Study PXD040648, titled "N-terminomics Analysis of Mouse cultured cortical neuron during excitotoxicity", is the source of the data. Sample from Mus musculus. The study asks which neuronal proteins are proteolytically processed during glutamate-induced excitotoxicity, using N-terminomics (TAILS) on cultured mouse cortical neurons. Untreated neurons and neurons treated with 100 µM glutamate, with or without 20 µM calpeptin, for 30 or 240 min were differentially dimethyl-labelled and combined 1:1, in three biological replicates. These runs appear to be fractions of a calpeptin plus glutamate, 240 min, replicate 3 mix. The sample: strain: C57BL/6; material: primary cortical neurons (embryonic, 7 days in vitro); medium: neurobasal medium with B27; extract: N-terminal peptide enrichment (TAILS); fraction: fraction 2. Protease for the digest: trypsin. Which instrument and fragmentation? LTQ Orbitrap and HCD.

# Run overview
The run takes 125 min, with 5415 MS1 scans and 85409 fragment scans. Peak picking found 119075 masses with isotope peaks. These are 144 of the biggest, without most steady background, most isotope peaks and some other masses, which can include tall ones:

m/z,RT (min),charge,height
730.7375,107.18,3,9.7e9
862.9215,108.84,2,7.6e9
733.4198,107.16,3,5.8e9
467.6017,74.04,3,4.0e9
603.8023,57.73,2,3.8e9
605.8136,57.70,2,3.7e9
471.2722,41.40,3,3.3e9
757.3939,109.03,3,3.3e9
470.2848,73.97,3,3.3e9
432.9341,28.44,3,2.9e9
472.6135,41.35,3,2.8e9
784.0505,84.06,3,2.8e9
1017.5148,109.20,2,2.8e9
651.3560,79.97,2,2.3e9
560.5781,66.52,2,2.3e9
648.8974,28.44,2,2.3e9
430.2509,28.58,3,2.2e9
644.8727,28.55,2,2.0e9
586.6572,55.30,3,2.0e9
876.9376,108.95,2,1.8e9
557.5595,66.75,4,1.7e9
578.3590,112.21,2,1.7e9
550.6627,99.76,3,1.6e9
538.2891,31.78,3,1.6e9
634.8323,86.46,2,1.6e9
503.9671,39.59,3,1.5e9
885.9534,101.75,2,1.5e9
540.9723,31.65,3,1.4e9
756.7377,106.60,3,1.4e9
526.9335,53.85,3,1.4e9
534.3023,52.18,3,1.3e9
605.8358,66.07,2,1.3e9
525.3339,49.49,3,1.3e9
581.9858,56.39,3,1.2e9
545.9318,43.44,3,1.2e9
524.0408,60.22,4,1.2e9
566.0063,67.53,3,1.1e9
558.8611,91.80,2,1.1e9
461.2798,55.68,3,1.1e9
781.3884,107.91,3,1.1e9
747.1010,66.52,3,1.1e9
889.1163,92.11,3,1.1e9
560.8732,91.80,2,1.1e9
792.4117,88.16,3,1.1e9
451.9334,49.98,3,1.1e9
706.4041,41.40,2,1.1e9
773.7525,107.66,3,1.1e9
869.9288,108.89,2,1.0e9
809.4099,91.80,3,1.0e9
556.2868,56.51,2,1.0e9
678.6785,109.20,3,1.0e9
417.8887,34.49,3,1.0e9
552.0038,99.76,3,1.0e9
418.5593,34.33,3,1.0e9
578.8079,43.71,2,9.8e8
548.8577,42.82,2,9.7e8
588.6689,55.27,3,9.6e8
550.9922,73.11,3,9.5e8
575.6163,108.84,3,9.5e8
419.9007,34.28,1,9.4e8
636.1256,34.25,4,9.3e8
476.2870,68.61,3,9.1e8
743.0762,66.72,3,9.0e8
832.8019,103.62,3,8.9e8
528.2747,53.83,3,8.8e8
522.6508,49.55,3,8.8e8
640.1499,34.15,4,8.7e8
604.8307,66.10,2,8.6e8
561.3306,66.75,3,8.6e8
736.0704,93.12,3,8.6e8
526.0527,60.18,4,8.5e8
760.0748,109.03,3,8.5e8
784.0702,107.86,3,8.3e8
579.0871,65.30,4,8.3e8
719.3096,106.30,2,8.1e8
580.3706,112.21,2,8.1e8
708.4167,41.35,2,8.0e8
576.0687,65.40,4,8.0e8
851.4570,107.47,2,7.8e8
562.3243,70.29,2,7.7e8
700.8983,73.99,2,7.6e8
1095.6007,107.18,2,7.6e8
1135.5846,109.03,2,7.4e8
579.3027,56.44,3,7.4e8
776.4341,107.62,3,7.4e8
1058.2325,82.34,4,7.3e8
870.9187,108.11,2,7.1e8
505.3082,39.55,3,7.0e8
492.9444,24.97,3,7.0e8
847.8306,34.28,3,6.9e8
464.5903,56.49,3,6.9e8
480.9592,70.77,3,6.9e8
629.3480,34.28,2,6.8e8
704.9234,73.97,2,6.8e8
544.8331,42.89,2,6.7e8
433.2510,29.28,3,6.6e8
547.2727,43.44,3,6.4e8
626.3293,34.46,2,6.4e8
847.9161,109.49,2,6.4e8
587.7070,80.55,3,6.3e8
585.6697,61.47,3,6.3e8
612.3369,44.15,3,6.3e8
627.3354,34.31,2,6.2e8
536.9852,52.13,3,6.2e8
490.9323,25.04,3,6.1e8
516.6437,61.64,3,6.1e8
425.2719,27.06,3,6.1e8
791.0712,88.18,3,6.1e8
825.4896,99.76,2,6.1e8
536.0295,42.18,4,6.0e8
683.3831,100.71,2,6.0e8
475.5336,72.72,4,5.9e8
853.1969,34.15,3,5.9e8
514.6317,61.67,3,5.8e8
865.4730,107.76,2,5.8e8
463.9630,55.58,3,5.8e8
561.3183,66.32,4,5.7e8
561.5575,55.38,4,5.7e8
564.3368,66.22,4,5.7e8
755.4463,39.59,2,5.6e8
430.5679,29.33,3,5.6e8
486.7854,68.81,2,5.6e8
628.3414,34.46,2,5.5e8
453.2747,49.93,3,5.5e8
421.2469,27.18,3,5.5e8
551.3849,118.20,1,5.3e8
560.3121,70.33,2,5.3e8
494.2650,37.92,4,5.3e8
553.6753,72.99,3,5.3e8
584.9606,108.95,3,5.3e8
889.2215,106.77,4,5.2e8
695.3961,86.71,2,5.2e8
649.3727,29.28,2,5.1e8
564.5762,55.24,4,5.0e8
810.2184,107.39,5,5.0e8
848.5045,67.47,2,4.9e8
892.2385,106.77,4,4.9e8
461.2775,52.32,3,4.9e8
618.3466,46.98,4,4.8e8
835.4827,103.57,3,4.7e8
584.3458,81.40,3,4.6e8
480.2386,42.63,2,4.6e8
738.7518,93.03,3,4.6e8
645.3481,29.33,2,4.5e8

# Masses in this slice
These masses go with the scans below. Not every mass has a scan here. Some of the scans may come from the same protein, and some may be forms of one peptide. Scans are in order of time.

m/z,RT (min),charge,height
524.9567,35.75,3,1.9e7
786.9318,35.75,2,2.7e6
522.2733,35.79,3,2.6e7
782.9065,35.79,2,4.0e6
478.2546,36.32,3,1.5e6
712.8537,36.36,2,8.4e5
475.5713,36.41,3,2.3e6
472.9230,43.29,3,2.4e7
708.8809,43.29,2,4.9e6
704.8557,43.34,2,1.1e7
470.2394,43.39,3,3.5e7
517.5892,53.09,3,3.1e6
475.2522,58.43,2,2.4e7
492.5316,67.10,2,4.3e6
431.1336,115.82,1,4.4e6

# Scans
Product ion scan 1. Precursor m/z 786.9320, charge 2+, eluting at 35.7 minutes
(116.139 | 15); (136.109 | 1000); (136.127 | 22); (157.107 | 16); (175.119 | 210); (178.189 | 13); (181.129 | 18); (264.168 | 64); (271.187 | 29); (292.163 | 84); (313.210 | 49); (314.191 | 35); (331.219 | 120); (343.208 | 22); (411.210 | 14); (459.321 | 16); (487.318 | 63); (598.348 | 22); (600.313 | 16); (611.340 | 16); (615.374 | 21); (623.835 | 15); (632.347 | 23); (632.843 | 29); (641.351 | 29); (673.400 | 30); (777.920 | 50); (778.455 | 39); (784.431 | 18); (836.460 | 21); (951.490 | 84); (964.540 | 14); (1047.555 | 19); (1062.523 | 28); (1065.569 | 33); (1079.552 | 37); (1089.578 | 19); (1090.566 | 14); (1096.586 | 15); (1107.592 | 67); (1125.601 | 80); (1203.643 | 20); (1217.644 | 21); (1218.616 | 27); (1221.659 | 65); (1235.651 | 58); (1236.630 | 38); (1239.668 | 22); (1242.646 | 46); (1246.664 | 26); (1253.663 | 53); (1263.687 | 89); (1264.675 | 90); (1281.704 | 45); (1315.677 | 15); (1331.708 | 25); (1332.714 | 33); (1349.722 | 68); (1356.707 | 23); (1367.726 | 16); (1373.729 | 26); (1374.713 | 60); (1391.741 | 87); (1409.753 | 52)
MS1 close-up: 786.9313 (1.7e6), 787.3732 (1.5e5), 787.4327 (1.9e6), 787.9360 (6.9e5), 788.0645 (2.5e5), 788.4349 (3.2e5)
Explained peaks: 175.12 -> y1+ | 331.22 -> y2+ | 1281.70 -> y10+ | 641.35 -> y10++ | 1409.75 -> y11+ | 292.16 -> b2+ | 964.54 -> b8+ | 1242.65 -> b10+ | 157.11 -> y1-H2O+ | 313.21 -> y2-H2O+ | 314.19 -> y2-NH3+ | 1096.59 -> y8-NH3+ | 1263.69 -> y10-H2O+ | 1264.68 -> y10-NH3+ | 632.35 -> y10-H2O++ | 632.84 -> y10-NH3++ | 1391.74 -> y11-H2O+ | 600.31 -> b6-H2O+ | 136.11 -> a1+ | 264.17 -> a2+ | 777.92 -> prec-H2O++ | 487.32 -> int PASAK[+32.0564] | 673.40 -> int PASAK[+32.0564]W
Assignment: [+32.0564]-MQPASAK[+32.0564]WYDRR
Assignment confidence: 40%

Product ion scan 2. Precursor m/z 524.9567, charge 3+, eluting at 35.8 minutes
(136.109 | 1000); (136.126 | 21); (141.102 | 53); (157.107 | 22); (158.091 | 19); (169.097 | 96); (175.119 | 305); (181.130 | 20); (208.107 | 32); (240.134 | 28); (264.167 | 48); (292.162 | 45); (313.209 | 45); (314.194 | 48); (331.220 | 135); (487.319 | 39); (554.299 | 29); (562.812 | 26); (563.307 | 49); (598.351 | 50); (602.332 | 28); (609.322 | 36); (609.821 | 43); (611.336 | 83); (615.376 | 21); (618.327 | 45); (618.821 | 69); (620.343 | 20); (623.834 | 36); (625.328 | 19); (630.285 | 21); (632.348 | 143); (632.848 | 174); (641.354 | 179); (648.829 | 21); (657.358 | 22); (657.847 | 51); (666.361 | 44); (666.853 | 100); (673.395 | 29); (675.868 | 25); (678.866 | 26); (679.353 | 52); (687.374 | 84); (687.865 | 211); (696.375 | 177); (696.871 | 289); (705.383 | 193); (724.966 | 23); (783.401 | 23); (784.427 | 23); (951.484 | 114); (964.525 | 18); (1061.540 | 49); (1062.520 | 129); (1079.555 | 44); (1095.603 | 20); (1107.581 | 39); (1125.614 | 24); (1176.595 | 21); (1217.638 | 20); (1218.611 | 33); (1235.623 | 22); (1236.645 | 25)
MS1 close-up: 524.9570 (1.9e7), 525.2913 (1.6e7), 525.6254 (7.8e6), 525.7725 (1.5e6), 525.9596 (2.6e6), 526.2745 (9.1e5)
Explained peaks: 175.12 -> y1+ | 331.22 -> y2+ | 641.35 -> y10++ | 705.38 -> y11++ | 292.16 -> b2+ | 618.33 -> b6+ | 157.11 -> y1-H2O+ | 158.09 -> y1-NH3+ | 313.21 -> y2-H2O+ | 314.19 -> y2-NH3+ | 1095.60 -> y8-H2O+ | 632.35 -> y10-H2O++ | 632.85 -> y10-NH3++ | 696.38 -> y11-H2O++ | 696.87 -> y11-NH3++ | 136.11 -> a1+ | 264.17 -> a2+ | 141.10 -> int PA-CO | 169.10 -> int PA | 487.32 -> int PASAK[+32.0564] | 625.33 -> int K[+32.0564]WYD | 673.40 -> int PASAK[+32.0564]W
Assignment: [+32.0564]-MQPASAK[+32.0564]WYDRR
Assignment confidence: 90%

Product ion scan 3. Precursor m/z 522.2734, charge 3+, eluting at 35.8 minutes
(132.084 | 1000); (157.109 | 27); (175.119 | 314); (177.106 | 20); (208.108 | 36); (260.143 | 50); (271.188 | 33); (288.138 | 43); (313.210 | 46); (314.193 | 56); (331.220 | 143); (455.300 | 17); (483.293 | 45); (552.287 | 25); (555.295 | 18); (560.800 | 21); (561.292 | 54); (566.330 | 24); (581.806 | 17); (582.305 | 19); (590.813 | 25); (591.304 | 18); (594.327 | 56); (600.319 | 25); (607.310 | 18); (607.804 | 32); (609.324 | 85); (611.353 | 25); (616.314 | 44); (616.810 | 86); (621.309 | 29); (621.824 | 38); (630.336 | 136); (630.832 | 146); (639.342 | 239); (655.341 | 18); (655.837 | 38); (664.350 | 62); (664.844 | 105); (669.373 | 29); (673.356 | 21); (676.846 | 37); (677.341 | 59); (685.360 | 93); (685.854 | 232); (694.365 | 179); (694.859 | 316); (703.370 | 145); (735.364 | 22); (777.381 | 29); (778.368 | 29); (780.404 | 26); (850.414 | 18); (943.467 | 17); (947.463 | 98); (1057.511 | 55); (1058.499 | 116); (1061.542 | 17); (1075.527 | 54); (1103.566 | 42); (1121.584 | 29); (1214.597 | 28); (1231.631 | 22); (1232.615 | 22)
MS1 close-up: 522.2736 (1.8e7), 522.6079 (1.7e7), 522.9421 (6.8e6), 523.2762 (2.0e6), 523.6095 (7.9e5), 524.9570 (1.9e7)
Explained peaks: 175.12 -> y1+ | 331.22 -> y2+ | 555.30 -> y8++ | 590.81 -> y9++ | 639.34 -> y10++ | 703.37 -> y11++ | 288.14 -> b2+ | 157.11 -> y1-H2O+ | 313.21 -> y2-H2O+ | 314.19 -> y2-NH3+ | 591.30 -> y4-H2O+ | 777.38 -> y5-H2O+ | 778.37 -> y5-NH3+ | 581.81 -> y9-H2O++ | 582.31 -> y9-NH3++ | 630.34 -> y10-H2O++ | 630.83 -> y10-NH3++ | 694.37 -> y11-H2O++ | 694.86 -> y11-NH3++ | 132.08 -> a1+ | 260.14 -> a2+ | 483.29 -> int PASAK[+28.0313] | 669.37 -> int PASAK[+28.0313]W
Assignment: [+28.0313]-MQPASAK[+28.0313]WYDRR
Assignment confidence: 90%

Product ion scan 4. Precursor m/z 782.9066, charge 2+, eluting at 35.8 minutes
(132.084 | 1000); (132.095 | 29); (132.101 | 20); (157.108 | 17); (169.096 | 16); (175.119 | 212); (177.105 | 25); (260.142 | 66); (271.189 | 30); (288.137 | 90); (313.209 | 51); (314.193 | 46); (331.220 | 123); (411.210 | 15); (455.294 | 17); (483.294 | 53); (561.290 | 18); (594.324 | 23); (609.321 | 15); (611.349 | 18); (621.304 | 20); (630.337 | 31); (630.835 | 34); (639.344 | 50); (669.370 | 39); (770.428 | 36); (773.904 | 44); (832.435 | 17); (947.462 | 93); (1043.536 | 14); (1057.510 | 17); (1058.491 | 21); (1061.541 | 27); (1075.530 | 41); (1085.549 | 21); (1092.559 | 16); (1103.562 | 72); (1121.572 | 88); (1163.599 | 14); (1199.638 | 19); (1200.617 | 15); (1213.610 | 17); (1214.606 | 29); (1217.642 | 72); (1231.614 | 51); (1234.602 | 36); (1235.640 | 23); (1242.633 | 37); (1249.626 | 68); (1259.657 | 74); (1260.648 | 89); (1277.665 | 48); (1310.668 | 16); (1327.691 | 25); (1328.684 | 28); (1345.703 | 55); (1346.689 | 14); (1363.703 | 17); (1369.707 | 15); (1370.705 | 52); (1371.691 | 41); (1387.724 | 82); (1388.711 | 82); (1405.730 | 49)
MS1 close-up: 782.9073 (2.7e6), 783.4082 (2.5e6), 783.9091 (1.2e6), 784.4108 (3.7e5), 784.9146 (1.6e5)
The same neutral mass as scan 3, at another charge and at about the same time. Shared peaks include that scan's b2+, y1+, y2+ and y10++.
Explained peaks: 175.12 -> y1+ | 331.22 -> y2+ | 609.32 -> y4+ | 1277.67 -> y10+ | 639.34 -> y10++ | 1405.73 -> y11+ | 288.14 -> b2+ | 770.43 -> b7+ | 1234.60 -> b10+ | 157.11 -> y1-H2O+ | 313.21 -> y2-H2O+ | 314.19 -> y2-NH3+ | 1092.56 -> y8-NH3+ | 1163.60 -> y9-NH3+ | 1259.66 -> y10-H2O+ | 1260.65 -> y10-NH3+ | 630.34 -> y10-H2O++ | 630.84 -> y10-NH3++ | 1387.72 -> y11-H2O+ | 1388.71 -> y11-NH3+ | 132.08 -> a1+ | 260.14 -> a2+ | 773.90 -> prec-H2O++ | 169.10 -> int PA | 483.29 -> int PASAK[+28.0313] | 621.30 -> int K[+28.0313]WYD | 669.37 -> int PASAK[+28.0313]W
Assignment: [+28.0313]-MQPASAK[+28.0313]WYDRR
Assignment confidence: 90%

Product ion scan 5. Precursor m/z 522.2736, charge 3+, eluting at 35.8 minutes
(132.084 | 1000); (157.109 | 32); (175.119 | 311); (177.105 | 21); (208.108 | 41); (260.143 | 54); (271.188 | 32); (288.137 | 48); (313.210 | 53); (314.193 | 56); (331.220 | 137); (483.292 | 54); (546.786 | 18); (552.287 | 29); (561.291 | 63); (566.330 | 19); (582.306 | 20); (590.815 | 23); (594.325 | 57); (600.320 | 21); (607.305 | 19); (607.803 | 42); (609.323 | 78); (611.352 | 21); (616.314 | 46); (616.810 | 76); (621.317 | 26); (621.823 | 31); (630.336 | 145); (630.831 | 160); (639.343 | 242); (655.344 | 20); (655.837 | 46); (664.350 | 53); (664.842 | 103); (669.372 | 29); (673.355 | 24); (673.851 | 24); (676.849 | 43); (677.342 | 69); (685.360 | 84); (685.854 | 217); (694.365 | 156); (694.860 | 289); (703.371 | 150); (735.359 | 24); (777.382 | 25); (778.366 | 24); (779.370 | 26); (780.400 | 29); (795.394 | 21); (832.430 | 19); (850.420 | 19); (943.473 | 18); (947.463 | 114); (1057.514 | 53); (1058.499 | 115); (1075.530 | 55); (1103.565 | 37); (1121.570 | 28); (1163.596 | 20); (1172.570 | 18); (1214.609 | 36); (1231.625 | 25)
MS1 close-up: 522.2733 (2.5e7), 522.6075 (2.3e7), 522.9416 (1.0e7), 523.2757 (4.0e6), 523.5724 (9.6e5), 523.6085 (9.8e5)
Same neutral mass as scan 4, at another charge and at about the same time. Shared peaks include that scan's b2+, y1+, y2+ and y10++.
Explained peaks: 175.12 -> y1+ | 331.22 -> y2+ | 795.39 -> y5+ | 590.82 -> y9++ | 639.34 -> y10++ | 703.37 -> y11++ | 288.14 -> b2+ | 157.11 -> y1-H2O+ | 313.21 -> y2-H2O+ | 314.19 -> y2-NH3+ | 777.38 -> y5-H2O+ | 778.37 -> y5-NH3+ | 546.79 -> y8-NH3++ | 1163.60 -> y9-NH3+ | 582.31 -> y9-NH3++ | 630.34 -> y10-H2O++ | 630.83 -> y10-NH3++ | 694.37 -> y11-H2O++ | 694.86 -> y11-NH3++ | 132.08 -> a1+ | 260.14 -> a2+ | 483.29 -> int PASAK[+28.0313] | 669.37 -> int PASAK[+28.0313]W
Assignment: [+28.0313]-MQPASAK[+28.0313]WYDRR
Assignment confidence: 90%

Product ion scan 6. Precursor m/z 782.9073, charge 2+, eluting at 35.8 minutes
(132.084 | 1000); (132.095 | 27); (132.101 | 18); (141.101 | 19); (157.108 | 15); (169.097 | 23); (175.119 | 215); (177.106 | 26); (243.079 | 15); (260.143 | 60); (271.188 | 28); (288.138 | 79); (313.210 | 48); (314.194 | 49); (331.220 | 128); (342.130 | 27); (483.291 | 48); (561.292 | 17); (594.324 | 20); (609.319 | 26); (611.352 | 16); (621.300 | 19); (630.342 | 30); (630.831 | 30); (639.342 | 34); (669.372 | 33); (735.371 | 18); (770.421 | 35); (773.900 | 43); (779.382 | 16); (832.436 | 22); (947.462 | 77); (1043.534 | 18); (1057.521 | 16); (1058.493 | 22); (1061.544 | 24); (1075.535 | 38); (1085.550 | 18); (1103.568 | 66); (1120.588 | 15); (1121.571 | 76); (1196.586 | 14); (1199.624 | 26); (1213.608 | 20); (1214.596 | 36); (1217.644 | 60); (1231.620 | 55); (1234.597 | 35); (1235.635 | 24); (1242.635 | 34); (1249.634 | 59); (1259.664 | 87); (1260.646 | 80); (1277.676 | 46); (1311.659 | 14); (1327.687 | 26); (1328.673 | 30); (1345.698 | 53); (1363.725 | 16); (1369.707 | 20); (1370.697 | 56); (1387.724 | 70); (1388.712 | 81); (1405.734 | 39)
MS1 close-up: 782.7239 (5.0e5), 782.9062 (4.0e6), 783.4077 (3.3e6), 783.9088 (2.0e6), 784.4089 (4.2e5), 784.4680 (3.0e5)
The same neutral mass as scan 5, at another charge and at about the same time. The peaks in common include that scan's b2+, y1+, y2+ and y10++.
Explained peaks: 175.12 -> y1+ | 331.22 -> y2+ | 1277.68 -> y10+ | 639.34 -> y10++ | 1405.73 -> y11+ | 288.14 -> b2+ | 770.42 -> b7+ | 1234.60 -> b10+ | 157.11 -> y1-H2O+ | 313.21 -> y2-H2O+ | 314.19 -> y2-NH3+ | 1259.66 -> y10-H2O+ | 1260.65 -> y10-NH3+ | 630.34 -> y10-H2O++ | 630.83 -> y10-NH3++ | 1387.72 -> y11-H2O+ | 1388.71 -> y11-NH3+ | 132.08 -> a1+ | 260.14 -> a2+ | 773.90 -> prec-H2O++ | 141.10 -> int PA-CO | 169.10 -> int PA | 483.29 -> int PASAK[+28.0313] | 621.30 -> int K[+28.0313]WYD | 669.37 -> int PASAK[+28.0313]W
Assignment: [+28.0313]-MQPASAK[+28.0313]WYDRR
Assignment confidence: 90%

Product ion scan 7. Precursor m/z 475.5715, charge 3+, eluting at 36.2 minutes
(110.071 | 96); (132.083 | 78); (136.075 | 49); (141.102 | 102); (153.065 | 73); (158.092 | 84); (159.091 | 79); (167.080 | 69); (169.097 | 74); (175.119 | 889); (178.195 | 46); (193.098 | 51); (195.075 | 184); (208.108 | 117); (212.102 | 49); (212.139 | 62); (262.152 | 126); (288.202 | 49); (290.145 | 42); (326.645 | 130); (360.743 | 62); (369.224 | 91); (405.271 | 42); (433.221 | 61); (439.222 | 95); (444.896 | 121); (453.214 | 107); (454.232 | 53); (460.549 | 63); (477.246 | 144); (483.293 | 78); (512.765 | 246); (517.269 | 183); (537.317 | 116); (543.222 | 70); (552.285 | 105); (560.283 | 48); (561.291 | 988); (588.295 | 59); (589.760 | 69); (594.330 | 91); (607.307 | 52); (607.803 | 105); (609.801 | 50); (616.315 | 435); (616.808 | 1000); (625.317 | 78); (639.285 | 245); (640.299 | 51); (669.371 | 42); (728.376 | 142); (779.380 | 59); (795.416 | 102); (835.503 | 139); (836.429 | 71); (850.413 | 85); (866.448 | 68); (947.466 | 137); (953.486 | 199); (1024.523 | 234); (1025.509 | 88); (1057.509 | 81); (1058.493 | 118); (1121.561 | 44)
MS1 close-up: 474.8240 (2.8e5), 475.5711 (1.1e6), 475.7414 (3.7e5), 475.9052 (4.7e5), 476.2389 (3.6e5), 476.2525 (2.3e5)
Explained peaks: 175.12 -> y1+ | 290.15 -> y2+ | 453.21 -> y3+ | 639.29 -> y4+ | 795.42 -> y5+ | 866.45 -> y6+ | 953.49 -> y7+ | 477.25 -> y7++ | 1024.52 -> y8+ | 512.77 -> y8++ | 561.29 -> y9++ | 625.32 -> y10++ | 158.09 -> y1-NH3+ | 552.29 -> y9-H2O++ | 616.32 -> y10-H2O++ | 616.81 -> y10-NH3++ | 141.10 -> int PA-CO | 169.10 -> int PA | 483.29 -> int PASAK[+28.0313] | 669.37 -> int PASAK[+28.0313]W | 136.08 -> imm(Y) | 159.09 -> imm(W)
Assignment: [+28.0313]-M[+15.9949]QPASAK[+28.0313]WYDR
Assignment confidence: 90%

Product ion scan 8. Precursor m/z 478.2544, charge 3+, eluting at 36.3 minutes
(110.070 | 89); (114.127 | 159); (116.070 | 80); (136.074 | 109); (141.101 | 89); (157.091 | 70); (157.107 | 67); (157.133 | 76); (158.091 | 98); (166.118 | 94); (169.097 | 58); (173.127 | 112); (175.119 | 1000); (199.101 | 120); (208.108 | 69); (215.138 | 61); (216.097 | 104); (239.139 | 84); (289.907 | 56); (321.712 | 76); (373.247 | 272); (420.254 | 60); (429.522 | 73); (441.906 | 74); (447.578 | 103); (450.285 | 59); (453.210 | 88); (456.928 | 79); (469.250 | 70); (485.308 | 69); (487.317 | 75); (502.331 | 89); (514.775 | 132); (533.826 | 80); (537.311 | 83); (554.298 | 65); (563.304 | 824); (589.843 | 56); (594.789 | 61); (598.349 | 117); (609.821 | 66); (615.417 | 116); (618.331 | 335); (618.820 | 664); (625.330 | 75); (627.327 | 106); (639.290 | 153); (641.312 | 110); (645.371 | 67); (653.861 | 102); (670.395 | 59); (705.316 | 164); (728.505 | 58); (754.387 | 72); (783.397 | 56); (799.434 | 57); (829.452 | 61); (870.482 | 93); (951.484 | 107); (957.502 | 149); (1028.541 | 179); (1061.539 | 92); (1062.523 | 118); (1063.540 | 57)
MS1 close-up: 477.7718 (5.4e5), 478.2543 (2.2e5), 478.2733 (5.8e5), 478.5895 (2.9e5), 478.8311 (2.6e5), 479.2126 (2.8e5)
Against scan 7, the neutral mass is about 8.05 Da heavier. Recurring here: that scan's y1+, y3+ and y4+.
Explained peaks: 175.12 -> y1+ | 453.21 -> y3+ | 639.29 -> y4+ | 799.43 -> y5+ | 870.48 -> y6+ | 957.50 -> y7+ | 1028.54 -> y8+ | 514.78 -> y8++ | 563.30 -> y9++ | 627.33 -> y10++ | 157.11 -> y1-H2O+ | 158.09 -> y1-NH3+ | 554.30 -> y9-H2O++ | 618.33 -> y10-H2O++ | 618.82 -> y10-NH3++ | 141.10 -> int PA-CO | 169.10 -> int PA | 487.32 -> int PASAK[+32.0564] | 625.33 -> int K[+32.0564]WYD | 136.07 -> imm(Y)
Assignment: [+32.0564]-M[+15.9949]QPASAK[+32.0564]WYDR
Assignment confidence: 90%

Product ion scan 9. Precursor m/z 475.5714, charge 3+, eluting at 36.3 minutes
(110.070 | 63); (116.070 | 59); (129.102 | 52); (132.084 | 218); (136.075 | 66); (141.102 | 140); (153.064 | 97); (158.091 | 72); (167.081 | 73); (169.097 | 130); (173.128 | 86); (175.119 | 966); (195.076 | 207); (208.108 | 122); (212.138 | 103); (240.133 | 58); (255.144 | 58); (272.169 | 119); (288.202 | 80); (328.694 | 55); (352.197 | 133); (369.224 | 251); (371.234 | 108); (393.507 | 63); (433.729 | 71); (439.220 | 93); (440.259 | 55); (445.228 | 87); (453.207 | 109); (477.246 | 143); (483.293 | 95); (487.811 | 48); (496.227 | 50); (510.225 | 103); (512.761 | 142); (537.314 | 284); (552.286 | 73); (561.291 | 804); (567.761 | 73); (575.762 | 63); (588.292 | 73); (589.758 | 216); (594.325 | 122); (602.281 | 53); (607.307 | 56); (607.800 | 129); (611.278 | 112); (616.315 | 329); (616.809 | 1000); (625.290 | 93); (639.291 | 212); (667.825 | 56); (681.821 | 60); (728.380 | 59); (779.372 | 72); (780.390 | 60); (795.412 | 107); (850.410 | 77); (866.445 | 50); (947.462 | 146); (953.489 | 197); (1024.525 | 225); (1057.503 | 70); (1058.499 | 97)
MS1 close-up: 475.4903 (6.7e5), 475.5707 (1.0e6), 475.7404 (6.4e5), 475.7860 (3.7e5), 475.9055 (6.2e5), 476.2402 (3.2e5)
The same precursor as scan 7 and at about the same time. Shared peaks include scan 7's y4+, y5+, y6+, y7+, y7++, y8+, y8++ and y9++.
Explained peaks: 175.12 -> y1+ | 453.21 -> y3+ | 639.29 -> y4+ | 795.41 -> y5+ | 866.45 -> y6+ | 433.73 -> y6++ | 953.49 -> y7+ | 477.25 -> y7++ | 1024.53 -> y8+ | 512.76 -> y8++ | 561.29 -> y9++ | 158.09 -> y1-NH3+ | 552.29 -> y9-H2O++ | 616.32 -> y10-H2O++ | 616.81 -> y10-NH3++ | 240.13 -> b2-CH4SO+ | 141.10 -> int PA-CO | 169.10 -> int PA | 483.29 -> int PASAK[+28.0313] | 136.08 -> imm(Y)
Assignment: [+28.0313]-M[+15.9949]QPASAK[+28.0313]WYDR
Assignment confidence: 90%

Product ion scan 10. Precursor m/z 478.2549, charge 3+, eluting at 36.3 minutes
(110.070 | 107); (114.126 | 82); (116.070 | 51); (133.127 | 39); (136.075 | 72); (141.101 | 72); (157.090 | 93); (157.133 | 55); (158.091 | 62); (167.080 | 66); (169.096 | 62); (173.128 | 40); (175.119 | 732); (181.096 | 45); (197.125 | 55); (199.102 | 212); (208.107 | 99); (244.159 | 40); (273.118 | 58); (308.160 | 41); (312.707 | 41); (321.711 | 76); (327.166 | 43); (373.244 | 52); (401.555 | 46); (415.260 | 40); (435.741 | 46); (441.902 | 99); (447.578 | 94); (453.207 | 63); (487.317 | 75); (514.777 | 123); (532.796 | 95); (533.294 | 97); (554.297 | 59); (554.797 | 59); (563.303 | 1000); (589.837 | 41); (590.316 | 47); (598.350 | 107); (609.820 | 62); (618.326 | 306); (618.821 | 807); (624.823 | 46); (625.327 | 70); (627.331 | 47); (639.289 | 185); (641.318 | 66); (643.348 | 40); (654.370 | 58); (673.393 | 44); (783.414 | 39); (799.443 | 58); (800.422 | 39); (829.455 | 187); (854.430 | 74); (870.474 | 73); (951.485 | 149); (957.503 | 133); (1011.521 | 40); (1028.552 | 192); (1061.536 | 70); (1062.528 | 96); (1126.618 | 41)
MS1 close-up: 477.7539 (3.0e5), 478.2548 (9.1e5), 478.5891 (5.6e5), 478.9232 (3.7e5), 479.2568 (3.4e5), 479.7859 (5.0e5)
The same precursor as scan 8 and at about the same time. Recurring here: that scan's y4+, y5+, y6+, y7+, y8+, y8++, y9++ and y10++.
Explained peaks: 175.12 -> y1+ | 453.21 -> y3+ | 639.29 -> y4+ | 799.44 -> y5+ | 870.47 -> y6+ | 435.74 -> y6++ | 957.50 -> y7+ | 1028.55 -> y8+ | 514.78 -> y8++ | 563.30 -> y9++ | 627.33 -> y10++ | 308.16 -> b2+ | 158.09 -> y1-NH3+ | 273.12 -> y2-NH3+ | 1011.52 -> y8-NH3+ | 554.30 -> y9-H2O++ | 554.80 -> y9-NH3++ | 618.33 -> y10-H2O++ | 618.82 -> y10-NH3++ | 244.16 -> b2-CH4SO+ | 141.10 -> int PA-CO | 169.10 -> int PA | 327.17 -> int PASA | 487.32 -> int PASAK[+32.0564] | 625.33 -> int K[+32.0564]WYD | 673.39 -> int PASAK[+32.0564]W | 136.08 -> imm(Y)
Assignment: [+32.0564]-M[+15.9949]QPASAK[+32.0564]WYDR
Assignment confidence: 90%

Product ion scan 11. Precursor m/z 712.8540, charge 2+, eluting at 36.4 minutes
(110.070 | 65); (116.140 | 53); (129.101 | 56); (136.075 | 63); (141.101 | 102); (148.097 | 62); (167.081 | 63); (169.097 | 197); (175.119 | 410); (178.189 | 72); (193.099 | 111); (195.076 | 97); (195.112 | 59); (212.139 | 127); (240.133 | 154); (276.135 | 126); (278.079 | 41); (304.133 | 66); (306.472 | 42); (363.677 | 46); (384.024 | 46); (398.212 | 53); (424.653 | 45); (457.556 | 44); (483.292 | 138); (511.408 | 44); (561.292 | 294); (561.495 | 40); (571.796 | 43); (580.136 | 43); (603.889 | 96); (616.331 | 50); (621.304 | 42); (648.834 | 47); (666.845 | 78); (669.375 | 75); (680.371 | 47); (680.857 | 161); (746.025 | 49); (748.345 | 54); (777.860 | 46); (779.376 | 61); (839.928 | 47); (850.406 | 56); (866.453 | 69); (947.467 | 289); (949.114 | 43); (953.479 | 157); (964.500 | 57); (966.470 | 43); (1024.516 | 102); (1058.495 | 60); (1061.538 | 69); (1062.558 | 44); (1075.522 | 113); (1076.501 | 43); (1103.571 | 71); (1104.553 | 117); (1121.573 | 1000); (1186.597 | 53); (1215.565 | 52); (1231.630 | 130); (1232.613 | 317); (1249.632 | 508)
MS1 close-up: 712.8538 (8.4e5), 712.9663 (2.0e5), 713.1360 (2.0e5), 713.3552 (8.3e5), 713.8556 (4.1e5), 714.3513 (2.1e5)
Same neutral mass as scan 7, at another charge and at about the same time. The peaks in common include that scan's y1+, y6+, y7+, y8+ and y9++.
Explained peaks: 175.12 -> y1+ | 398.21 -> y5++ | 866.45 -> y6+ | 953.48 -> y7+ | 1024.52 -> y8+ | 1121.57 -> y9+ | 561.29 -> y9++ | 1249.63 -> y10+ | 304.13 -> b2+ | 1103.57 -> y9-H2O+ | 1104.55 -> y9-NH3+ | 1231.63 -> y10-H2O+ | 1232.61 -> y10-NH3+ | 240.13 -> b2-CH4SO+ | 276.14 -> a2+ | 680.86 -> prec-CH4SO++ | 141.10 -> int PA-CO | 169.10 -> int PA | 483.29 -> int PASAK[+28.0313] | 621.30 -> int K[+28.0313]WYD | 669.38 -> int PASAK[+28.0313]W | 136.08 -> imm(Y)
Assignment: [+28.0313]-M[+15.9949]QPASAK[+28.0313]WYDR
Assignment confidence: 90%

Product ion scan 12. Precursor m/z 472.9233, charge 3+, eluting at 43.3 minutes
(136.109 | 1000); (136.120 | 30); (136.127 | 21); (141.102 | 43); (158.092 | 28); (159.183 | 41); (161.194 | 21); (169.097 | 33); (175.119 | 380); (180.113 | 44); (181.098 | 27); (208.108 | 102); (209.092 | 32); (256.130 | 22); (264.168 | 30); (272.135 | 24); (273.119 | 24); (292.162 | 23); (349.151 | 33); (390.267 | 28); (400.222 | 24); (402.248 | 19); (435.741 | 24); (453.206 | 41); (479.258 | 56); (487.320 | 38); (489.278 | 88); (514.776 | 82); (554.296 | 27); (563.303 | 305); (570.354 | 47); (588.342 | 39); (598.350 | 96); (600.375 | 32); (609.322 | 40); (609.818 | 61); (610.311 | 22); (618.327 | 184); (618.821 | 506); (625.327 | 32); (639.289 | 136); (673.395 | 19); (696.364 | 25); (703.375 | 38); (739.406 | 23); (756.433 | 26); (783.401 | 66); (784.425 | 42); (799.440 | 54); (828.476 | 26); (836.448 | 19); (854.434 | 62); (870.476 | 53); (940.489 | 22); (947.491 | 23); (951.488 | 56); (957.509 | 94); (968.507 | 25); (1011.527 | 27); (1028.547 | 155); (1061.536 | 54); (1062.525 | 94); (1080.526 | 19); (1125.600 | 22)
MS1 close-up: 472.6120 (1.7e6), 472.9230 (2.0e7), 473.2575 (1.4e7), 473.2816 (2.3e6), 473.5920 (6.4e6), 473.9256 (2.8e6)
Against scan 8, this peptide measures about 15.99 Da lighter. Recurring here: that scan's y3+, y4+, y5+, y6+, y7+, y8+, y8++ and y9++.
Explained peaks: 175.12 -> y1+ | 453.21 -> y3+ | 639.29 -> y4+ | 799.44 -> y5+ | 400.22 -> y5++ | 870.48 -> y6+ | 435.74 -> y6++ | 957.51 -> y7+ | 479.26 -> y7++ | 1028.55 -> y8+ | 514.78 -> y8++ | 1125.60 -> y9+ | 563.30 -> y9++ | 292.16 -> b2+ | 618.33 -> b6+ | 158.09 -> y1-NH3+ | 272.14 -> y2-H2O+ | 273.12 -> y2-NH3+ | 940.49 -> y7-NH3+ | 1011.53 -> y8-NH3+ | 554.30 -> y9-H2O++ | 618.82 -> y10-NH3++ | 136.11 -> a1+ | 264.17 -> a2+ | 141.10 -> int PA-CO | 169.10 -> int PA | 256.13 -> int PAS | 390.27 -> int ASAK[+32.0564] | 487.32 -> int PASAK[+32.0564] | 625.33 -> int K[+32.0564]WYD | 673.40 -> int PASAK[+32.0564]W
Assignment: [+32.0564]-MQPASAK[+32.0564]WYDR
Assignment confidence: 90%

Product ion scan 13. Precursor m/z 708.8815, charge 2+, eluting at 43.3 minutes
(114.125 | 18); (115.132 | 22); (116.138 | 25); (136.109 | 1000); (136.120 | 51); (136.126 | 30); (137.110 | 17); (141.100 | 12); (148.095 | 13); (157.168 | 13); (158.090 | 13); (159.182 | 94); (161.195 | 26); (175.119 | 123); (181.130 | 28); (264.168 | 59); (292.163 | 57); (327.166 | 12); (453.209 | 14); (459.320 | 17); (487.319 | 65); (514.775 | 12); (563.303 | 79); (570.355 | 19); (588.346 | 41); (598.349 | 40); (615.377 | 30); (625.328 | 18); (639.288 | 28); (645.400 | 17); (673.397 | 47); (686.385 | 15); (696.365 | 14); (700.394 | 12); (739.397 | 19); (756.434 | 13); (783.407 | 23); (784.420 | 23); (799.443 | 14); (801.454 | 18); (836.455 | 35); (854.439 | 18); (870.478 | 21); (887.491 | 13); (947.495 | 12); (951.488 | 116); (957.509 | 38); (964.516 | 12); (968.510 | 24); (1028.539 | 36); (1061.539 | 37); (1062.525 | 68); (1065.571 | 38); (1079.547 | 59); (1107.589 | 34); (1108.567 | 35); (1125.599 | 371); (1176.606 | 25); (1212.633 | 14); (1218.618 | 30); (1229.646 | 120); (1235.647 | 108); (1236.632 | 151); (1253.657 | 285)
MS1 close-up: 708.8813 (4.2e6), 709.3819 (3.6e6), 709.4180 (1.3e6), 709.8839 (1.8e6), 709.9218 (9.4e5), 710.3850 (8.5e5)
The same neutral mass as scan 12, at another charge and at about the same time. Shared peaks include scan 12's y4+, y5+, y6+, y7+, y8+, y8++, y9+ and y9++.
Explained peaks: 175.12 -> y1+ | 453.21 -> y3+ | 639.29 -> y4+ | 799.44 -> y5+ | 870.48 -> y6+ | 957.51 -> y7+ | 1028.54 -> y8+ | 514.78 -> y8++ | 1125.60 -> y9+ | 563.30 -> y9++ | 1253.66 -> y10+ | 292.16 -> b2+ | 158.09 -> y1-NH3+ | 1107.59 -> y9-H2O+ | 1108.57 -> y9-NH3+ | 1235.65 -> y10-H2O+ | 1236.63 -> y10-NH3+ | 136.11 -> a1+ | 264.17 -> a2+ | 327.17 -> int PASA | 487.32 -> int PASAK[+32.0564] | 625.33 -> int K[+32.0564]WYD | 673.40 -> int PASAK[+32.0564]W
Assignment: [+32.0564]-MQPASAK[+32.0564]WYDR
Assignment confidence: 90%

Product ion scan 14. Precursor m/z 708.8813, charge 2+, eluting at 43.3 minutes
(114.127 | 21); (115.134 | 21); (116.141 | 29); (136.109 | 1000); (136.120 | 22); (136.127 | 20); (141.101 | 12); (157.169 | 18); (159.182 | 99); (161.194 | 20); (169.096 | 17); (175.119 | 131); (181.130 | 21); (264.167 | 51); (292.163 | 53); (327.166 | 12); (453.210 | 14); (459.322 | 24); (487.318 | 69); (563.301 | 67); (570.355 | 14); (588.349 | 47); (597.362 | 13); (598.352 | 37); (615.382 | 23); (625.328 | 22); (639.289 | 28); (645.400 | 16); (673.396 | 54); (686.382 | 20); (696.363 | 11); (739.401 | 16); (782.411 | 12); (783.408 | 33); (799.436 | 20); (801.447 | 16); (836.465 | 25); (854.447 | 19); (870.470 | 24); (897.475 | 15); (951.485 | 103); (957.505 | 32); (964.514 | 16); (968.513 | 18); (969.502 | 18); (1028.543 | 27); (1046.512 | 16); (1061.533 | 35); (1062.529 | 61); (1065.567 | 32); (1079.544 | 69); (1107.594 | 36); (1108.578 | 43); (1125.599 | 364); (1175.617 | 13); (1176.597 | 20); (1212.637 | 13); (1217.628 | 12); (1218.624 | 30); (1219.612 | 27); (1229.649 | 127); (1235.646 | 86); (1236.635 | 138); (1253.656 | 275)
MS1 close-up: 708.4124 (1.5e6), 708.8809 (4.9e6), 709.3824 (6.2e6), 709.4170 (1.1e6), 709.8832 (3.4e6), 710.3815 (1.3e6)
Same neutral mass as scan 12, in a different charge state and at about the same time. Shared peaks include that scan's y3+, y4+, y5+, y6+, y7+, y8+, y9+ and y9++.
Explained peaks: 175.12 -> y1+ | 453.21 -> y3+ | 639.29 -> y4+ | 799.44 -> y5+ | 870.47 -> y6+ | 957.51 -> y7+ | 1028.54 -> y8+ | 1125.60 -> y9+ | 563.30 -> y9++ | 1253.66 -> y10+ | 292.16 -> b2+ | 782.41 -> y5-NH3+ | 1107.59 -> y9-H2O+ | 1108.58 -> y9-NH3+ | 1235.65 -> y10-H2O+ | 1236.64 -> y10-NH3+ | 136.11 -> a1+ | 264.17 -> a2+ | 141.10 -> int PA-CO | 169.10 -> int PA | 327.17 -> int PASA | 487.32 -> int PASAK[+32.0564] | 625.33 -> int K[+32.0564]WYD | 673.40 -> int PASAK[+32.0564]W
Assignment: [+32.0564]-MQPASAK[+32.0564]WYDR
Assignment confidence: 90%

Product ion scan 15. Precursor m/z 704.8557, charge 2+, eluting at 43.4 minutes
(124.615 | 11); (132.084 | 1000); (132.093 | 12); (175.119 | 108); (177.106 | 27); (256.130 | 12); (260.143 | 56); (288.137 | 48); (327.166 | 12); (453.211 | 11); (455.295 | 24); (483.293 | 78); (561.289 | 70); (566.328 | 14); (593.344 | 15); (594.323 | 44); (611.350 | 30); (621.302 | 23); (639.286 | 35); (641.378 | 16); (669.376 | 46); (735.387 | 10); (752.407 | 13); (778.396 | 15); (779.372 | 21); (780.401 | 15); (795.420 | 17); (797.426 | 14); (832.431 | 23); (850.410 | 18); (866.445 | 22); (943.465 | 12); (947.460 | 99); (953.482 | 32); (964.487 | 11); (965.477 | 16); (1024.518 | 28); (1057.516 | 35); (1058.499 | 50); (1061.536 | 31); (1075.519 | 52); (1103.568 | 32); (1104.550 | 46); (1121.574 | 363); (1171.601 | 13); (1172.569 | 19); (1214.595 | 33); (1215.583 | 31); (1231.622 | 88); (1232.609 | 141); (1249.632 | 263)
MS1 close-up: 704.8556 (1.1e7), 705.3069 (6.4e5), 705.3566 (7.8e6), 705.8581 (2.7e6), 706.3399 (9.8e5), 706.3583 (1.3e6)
Relative to scan 9, this peptide measures about 16.00 Da lighter. Recurring here: that scan's y1+, y3+, y4+, y5+, y6+, y7+, y8+ and y9++.
Explained peaks: 175.12 -> y1+ | 453.21 -> y3+ | 639.29 -> y4+ | 795.42 -> y5+ | 866.45 -> y6+ | 953.48 -> y7+ | 1024.52 -> y8+ | 1121.57 -> y9+ | 561.29 -> y9++ | 1249.63 -> y10+ | 288.14 -> b2+ | 778.40 -> y5-NH3+ | 1103.57 -> y9-H2O+ | 1104.55 -> y9-NH3+ | 1231.62 -> y10-H2O+ | 1232.61 -> y10-NH3+ | 752.41 -> b7-H2O+ | 132.08 -> a1+ | 260.14 -> a2+ | 256.13 -> int PAS | 327.17 -> int PASA | 483.29 -> int PASAK[+28.0313] | 621.30 -> int K[+28.0313]WYD | 669.38 -> int PASAK[+28.0313]W
Assignment: [+28.0313]-MQPASAK[+28.0313]WYDR
Assignment confidence: 90%

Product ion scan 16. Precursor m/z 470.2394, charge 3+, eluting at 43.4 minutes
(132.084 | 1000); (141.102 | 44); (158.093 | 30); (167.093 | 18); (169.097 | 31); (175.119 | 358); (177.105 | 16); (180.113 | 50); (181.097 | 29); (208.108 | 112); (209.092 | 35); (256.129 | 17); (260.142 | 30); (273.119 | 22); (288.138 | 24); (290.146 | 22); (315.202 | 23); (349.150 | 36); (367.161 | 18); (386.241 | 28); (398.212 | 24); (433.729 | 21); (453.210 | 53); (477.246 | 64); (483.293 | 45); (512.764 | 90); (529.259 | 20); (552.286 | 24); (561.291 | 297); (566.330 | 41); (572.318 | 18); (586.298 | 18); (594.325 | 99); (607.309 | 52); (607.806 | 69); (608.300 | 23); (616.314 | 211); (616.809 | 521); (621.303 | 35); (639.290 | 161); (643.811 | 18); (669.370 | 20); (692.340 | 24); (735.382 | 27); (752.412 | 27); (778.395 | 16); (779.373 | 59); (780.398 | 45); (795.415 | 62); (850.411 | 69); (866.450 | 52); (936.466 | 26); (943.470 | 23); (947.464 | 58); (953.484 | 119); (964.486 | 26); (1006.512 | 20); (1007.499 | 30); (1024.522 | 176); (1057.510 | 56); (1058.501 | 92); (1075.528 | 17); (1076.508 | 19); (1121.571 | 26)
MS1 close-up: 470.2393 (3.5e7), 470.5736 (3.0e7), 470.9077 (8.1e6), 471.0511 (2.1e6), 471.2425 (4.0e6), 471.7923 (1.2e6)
The same neutral mass as scan 15, in a different charge state and at about the same time. Shared peaks include that scan's y3+, y4+, y5+, y6+, y7+, y8+, y9+ and y9++.
Explained peaks: 175.12 -> y1+ | 290.15 -> y2+ | 453.21 -> y3+ | 639.29 -> y4+ | 795.42 -> y5+ | 398.21 -> y5++ | 866.45 -> y6+ | 433.73 -> y6++ | 953.48 -> y7+ | 477.25 -> y7++ | 1024.52 -> y8+ | 512.76 -> y8++ | 1121.57 -> y9+ | 561.29 -> y9++ | 288.14 -> b2+ | 158.09 -> y1-NH3+ | 273.12 -> y2-NH3+ | 778.40 -> y5-NH3+ | 936.47 -> y7-NH3+ | 1006.51 -> y8-H2O+ | 1007.50 -> y8-NH3+ | 552.29 -> y9-H2O++ | 616.31 -> y10-H2O++ | 616.81 -> y10-NH3++ | 752.41 -> b7-H2O+ | 132.08 -> a1+ | 260.14 -> a2+ | 141.10 -> int PA-CO | 169.10 -> int PA | 256.13 -> int PAS | 315.20 -> int SAK[+28.0313] | 386.24 -> int ASAK[+28.0313] | 483.29 -> int PASAK[+28.0313] | 621.30 -> int K[+28.0313]WYD | 669.37 -> int PASAK[+28.0313]W
Assignment: [+28.0313]-MQPASAK[+28.0313]WYDR
Assignment confidence: 90%

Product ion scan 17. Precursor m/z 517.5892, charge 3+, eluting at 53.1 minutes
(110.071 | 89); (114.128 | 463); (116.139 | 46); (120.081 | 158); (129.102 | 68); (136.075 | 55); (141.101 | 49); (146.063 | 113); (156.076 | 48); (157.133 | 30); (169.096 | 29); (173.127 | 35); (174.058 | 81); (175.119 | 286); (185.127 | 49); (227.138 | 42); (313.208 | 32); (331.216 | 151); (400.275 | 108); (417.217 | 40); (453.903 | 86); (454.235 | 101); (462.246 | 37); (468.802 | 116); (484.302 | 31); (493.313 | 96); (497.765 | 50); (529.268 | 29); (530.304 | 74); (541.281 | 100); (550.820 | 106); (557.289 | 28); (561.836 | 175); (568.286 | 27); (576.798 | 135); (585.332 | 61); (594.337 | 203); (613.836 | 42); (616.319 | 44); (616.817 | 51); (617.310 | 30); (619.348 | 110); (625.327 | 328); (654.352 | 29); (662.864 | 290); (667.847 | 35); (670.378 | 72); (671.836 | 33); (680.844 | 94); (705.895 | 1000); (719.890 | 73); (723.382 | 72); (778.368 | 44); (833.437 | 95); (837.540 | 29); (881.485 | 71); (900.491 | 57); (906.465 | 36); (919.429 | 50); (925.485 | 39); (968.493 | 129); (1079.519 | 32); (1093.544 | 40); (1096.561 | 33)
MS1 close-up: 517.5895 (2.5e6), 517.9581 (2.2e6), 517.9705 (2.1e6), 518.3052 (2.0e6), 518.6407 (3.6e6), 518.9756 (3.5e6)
Explained peaks: 175.12 -> y1+ | 331.22 -> y2+ | 462.25 -> y6++ | 497.77 -> y7++ | 541.28 -> y8++ | 576.80 -> y9++ | 625.33 -> y10++ | 417.22 -> y10+++ | 174.06 -> b1+ | 313.21 -> y2-H2O+ | 778.37 -> y5-NH3+ | 906.47 -> y6-NH3+ | 568.29 -> y9-NH3++ | 616.32 -> y10-H2O++ | 616.82 -> y10-NH3++ | 680.84 -> y11-NH3++ | 146.06 -> a1+ | 136.08 -> imm(Y)
Assignment: [+42.0106]-MQPASAKWYDRR
Assignment confidence: 99%

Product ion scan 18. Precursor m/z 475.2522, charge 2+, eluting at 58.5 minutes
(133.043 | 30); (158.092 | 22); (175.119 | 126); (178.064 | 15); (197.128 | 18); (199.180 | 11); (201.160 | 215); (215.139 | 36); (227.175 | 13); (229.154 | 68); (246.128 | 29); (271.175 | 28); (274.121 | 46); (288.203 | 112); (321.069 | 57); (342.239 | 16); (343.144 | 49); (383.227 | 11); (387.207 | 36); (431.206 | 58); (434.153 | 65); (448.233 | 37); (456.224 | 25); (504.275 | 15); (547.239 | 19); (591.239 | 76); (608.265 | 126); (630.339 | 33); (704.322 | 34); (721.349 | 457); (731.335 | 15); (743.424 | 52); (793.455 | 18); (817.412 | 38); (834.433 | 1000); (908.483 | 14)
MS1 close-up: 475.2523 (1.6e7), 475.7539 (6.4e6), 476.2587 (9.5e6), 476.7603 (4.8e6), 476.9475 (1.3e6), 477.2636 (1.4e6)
Explained peaks: 175.12 -> y1+ | 288.20 -> y2+ | 448.23 -> y3+ | 608.27 -> y4+ | 721.35 -> y5+ | 834.43 -> y6+ | 229.15 -> b2+ | 342.24 -> b3+ | 158.09 -> y1-NH3+ | 271.18 -> y2-NH3+ | 431.21 -> y3-NH3+ | 591.24 -> y4-NH3+ | 704.32 -> y5-NH3+ | 817.41 -> y6-NH3+ | 201.16 -> a2+ | 199.18 -> int IL-CO | 227.18 -> int IL | 246.13 -> int LC[+57.0215]-CO | 274.12 -> int LC[+57.0215] | 321.07 -> int C[+57.0215]C[+57.0215] | 387.21 -> int ILC[+57.0215] | 434.15 -> int LC[+57.0215]C[+57.0215] | 547.24 -> int ILC[+57.0215]C[+57.0215] | 133.04 -> imm(C(cam))
Assignment: [+28.0313]-SILC[+57.0215]C[+57.0215]LR
Assignment confidence: 85%

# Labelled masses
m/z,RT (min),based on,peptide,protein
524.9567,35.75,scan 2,[+32.0564]-MQPASAK[+32.0564]WYDRR,Ptges3
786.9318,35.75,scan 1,[+32.0564]-MQPASAK[+32.0564]WYDRR (only a guess),"Ptges3, if the peptide is right"
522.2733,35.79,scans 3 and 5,[+28.0313]-MQPASAK[+28.0313]WYDRR,Ptges3
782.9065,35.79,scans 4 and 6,[+28.0313]-MQPASAK[+28.0313]WYDRR,Ptges3
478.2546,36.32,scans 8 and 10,[+32.0564]-M[+15.9949]QPASAK[+32.0564]WYDR,Ptges3
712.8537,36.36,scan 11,[+28.0313]-M[+15.9949]QPASAK[+28.0313]WYDR,Ptges3
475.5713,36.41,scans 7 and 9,[+28.0313]-M[+15.9949]QPASAK[+28.0313]WYDR,Ptges3
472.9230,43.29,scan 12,[+32.0564]-MQPASAK[+32.0564]WYDR,Ptges3
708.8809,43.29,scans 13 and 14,[+32.0564]-MQPASAK[+32.0564]WYDR,Ptges3
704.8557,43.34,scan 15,[+28.0313]-MQPASAK[+28.0313]WYDR,Ptges3
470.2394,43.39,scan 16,[+28.0313]-MQPASAK[+28.0313]WYDR,Ptges3
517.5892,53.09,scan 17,[+42.0106]-MQPASAKWYDRR,Ptges3
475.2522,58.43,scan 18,[+28.0313]-SILC[+57.0215]C[+57.0215]LR,Ptges3
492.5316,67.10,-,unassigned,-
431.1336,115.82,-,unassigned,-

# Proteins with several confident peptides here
- Scans 2, 3, 4, 5, 6, 7, 8, 9, 10, 11, 12, 13, 14, 15, 16, 17 and 18: 3 peptides of Prostaglandin E synthase 3 (Ptges3, Q9R0Q7). These scans cover residues 1-12 and 72-78 of its 160 residues. Scan 1 may belong here too.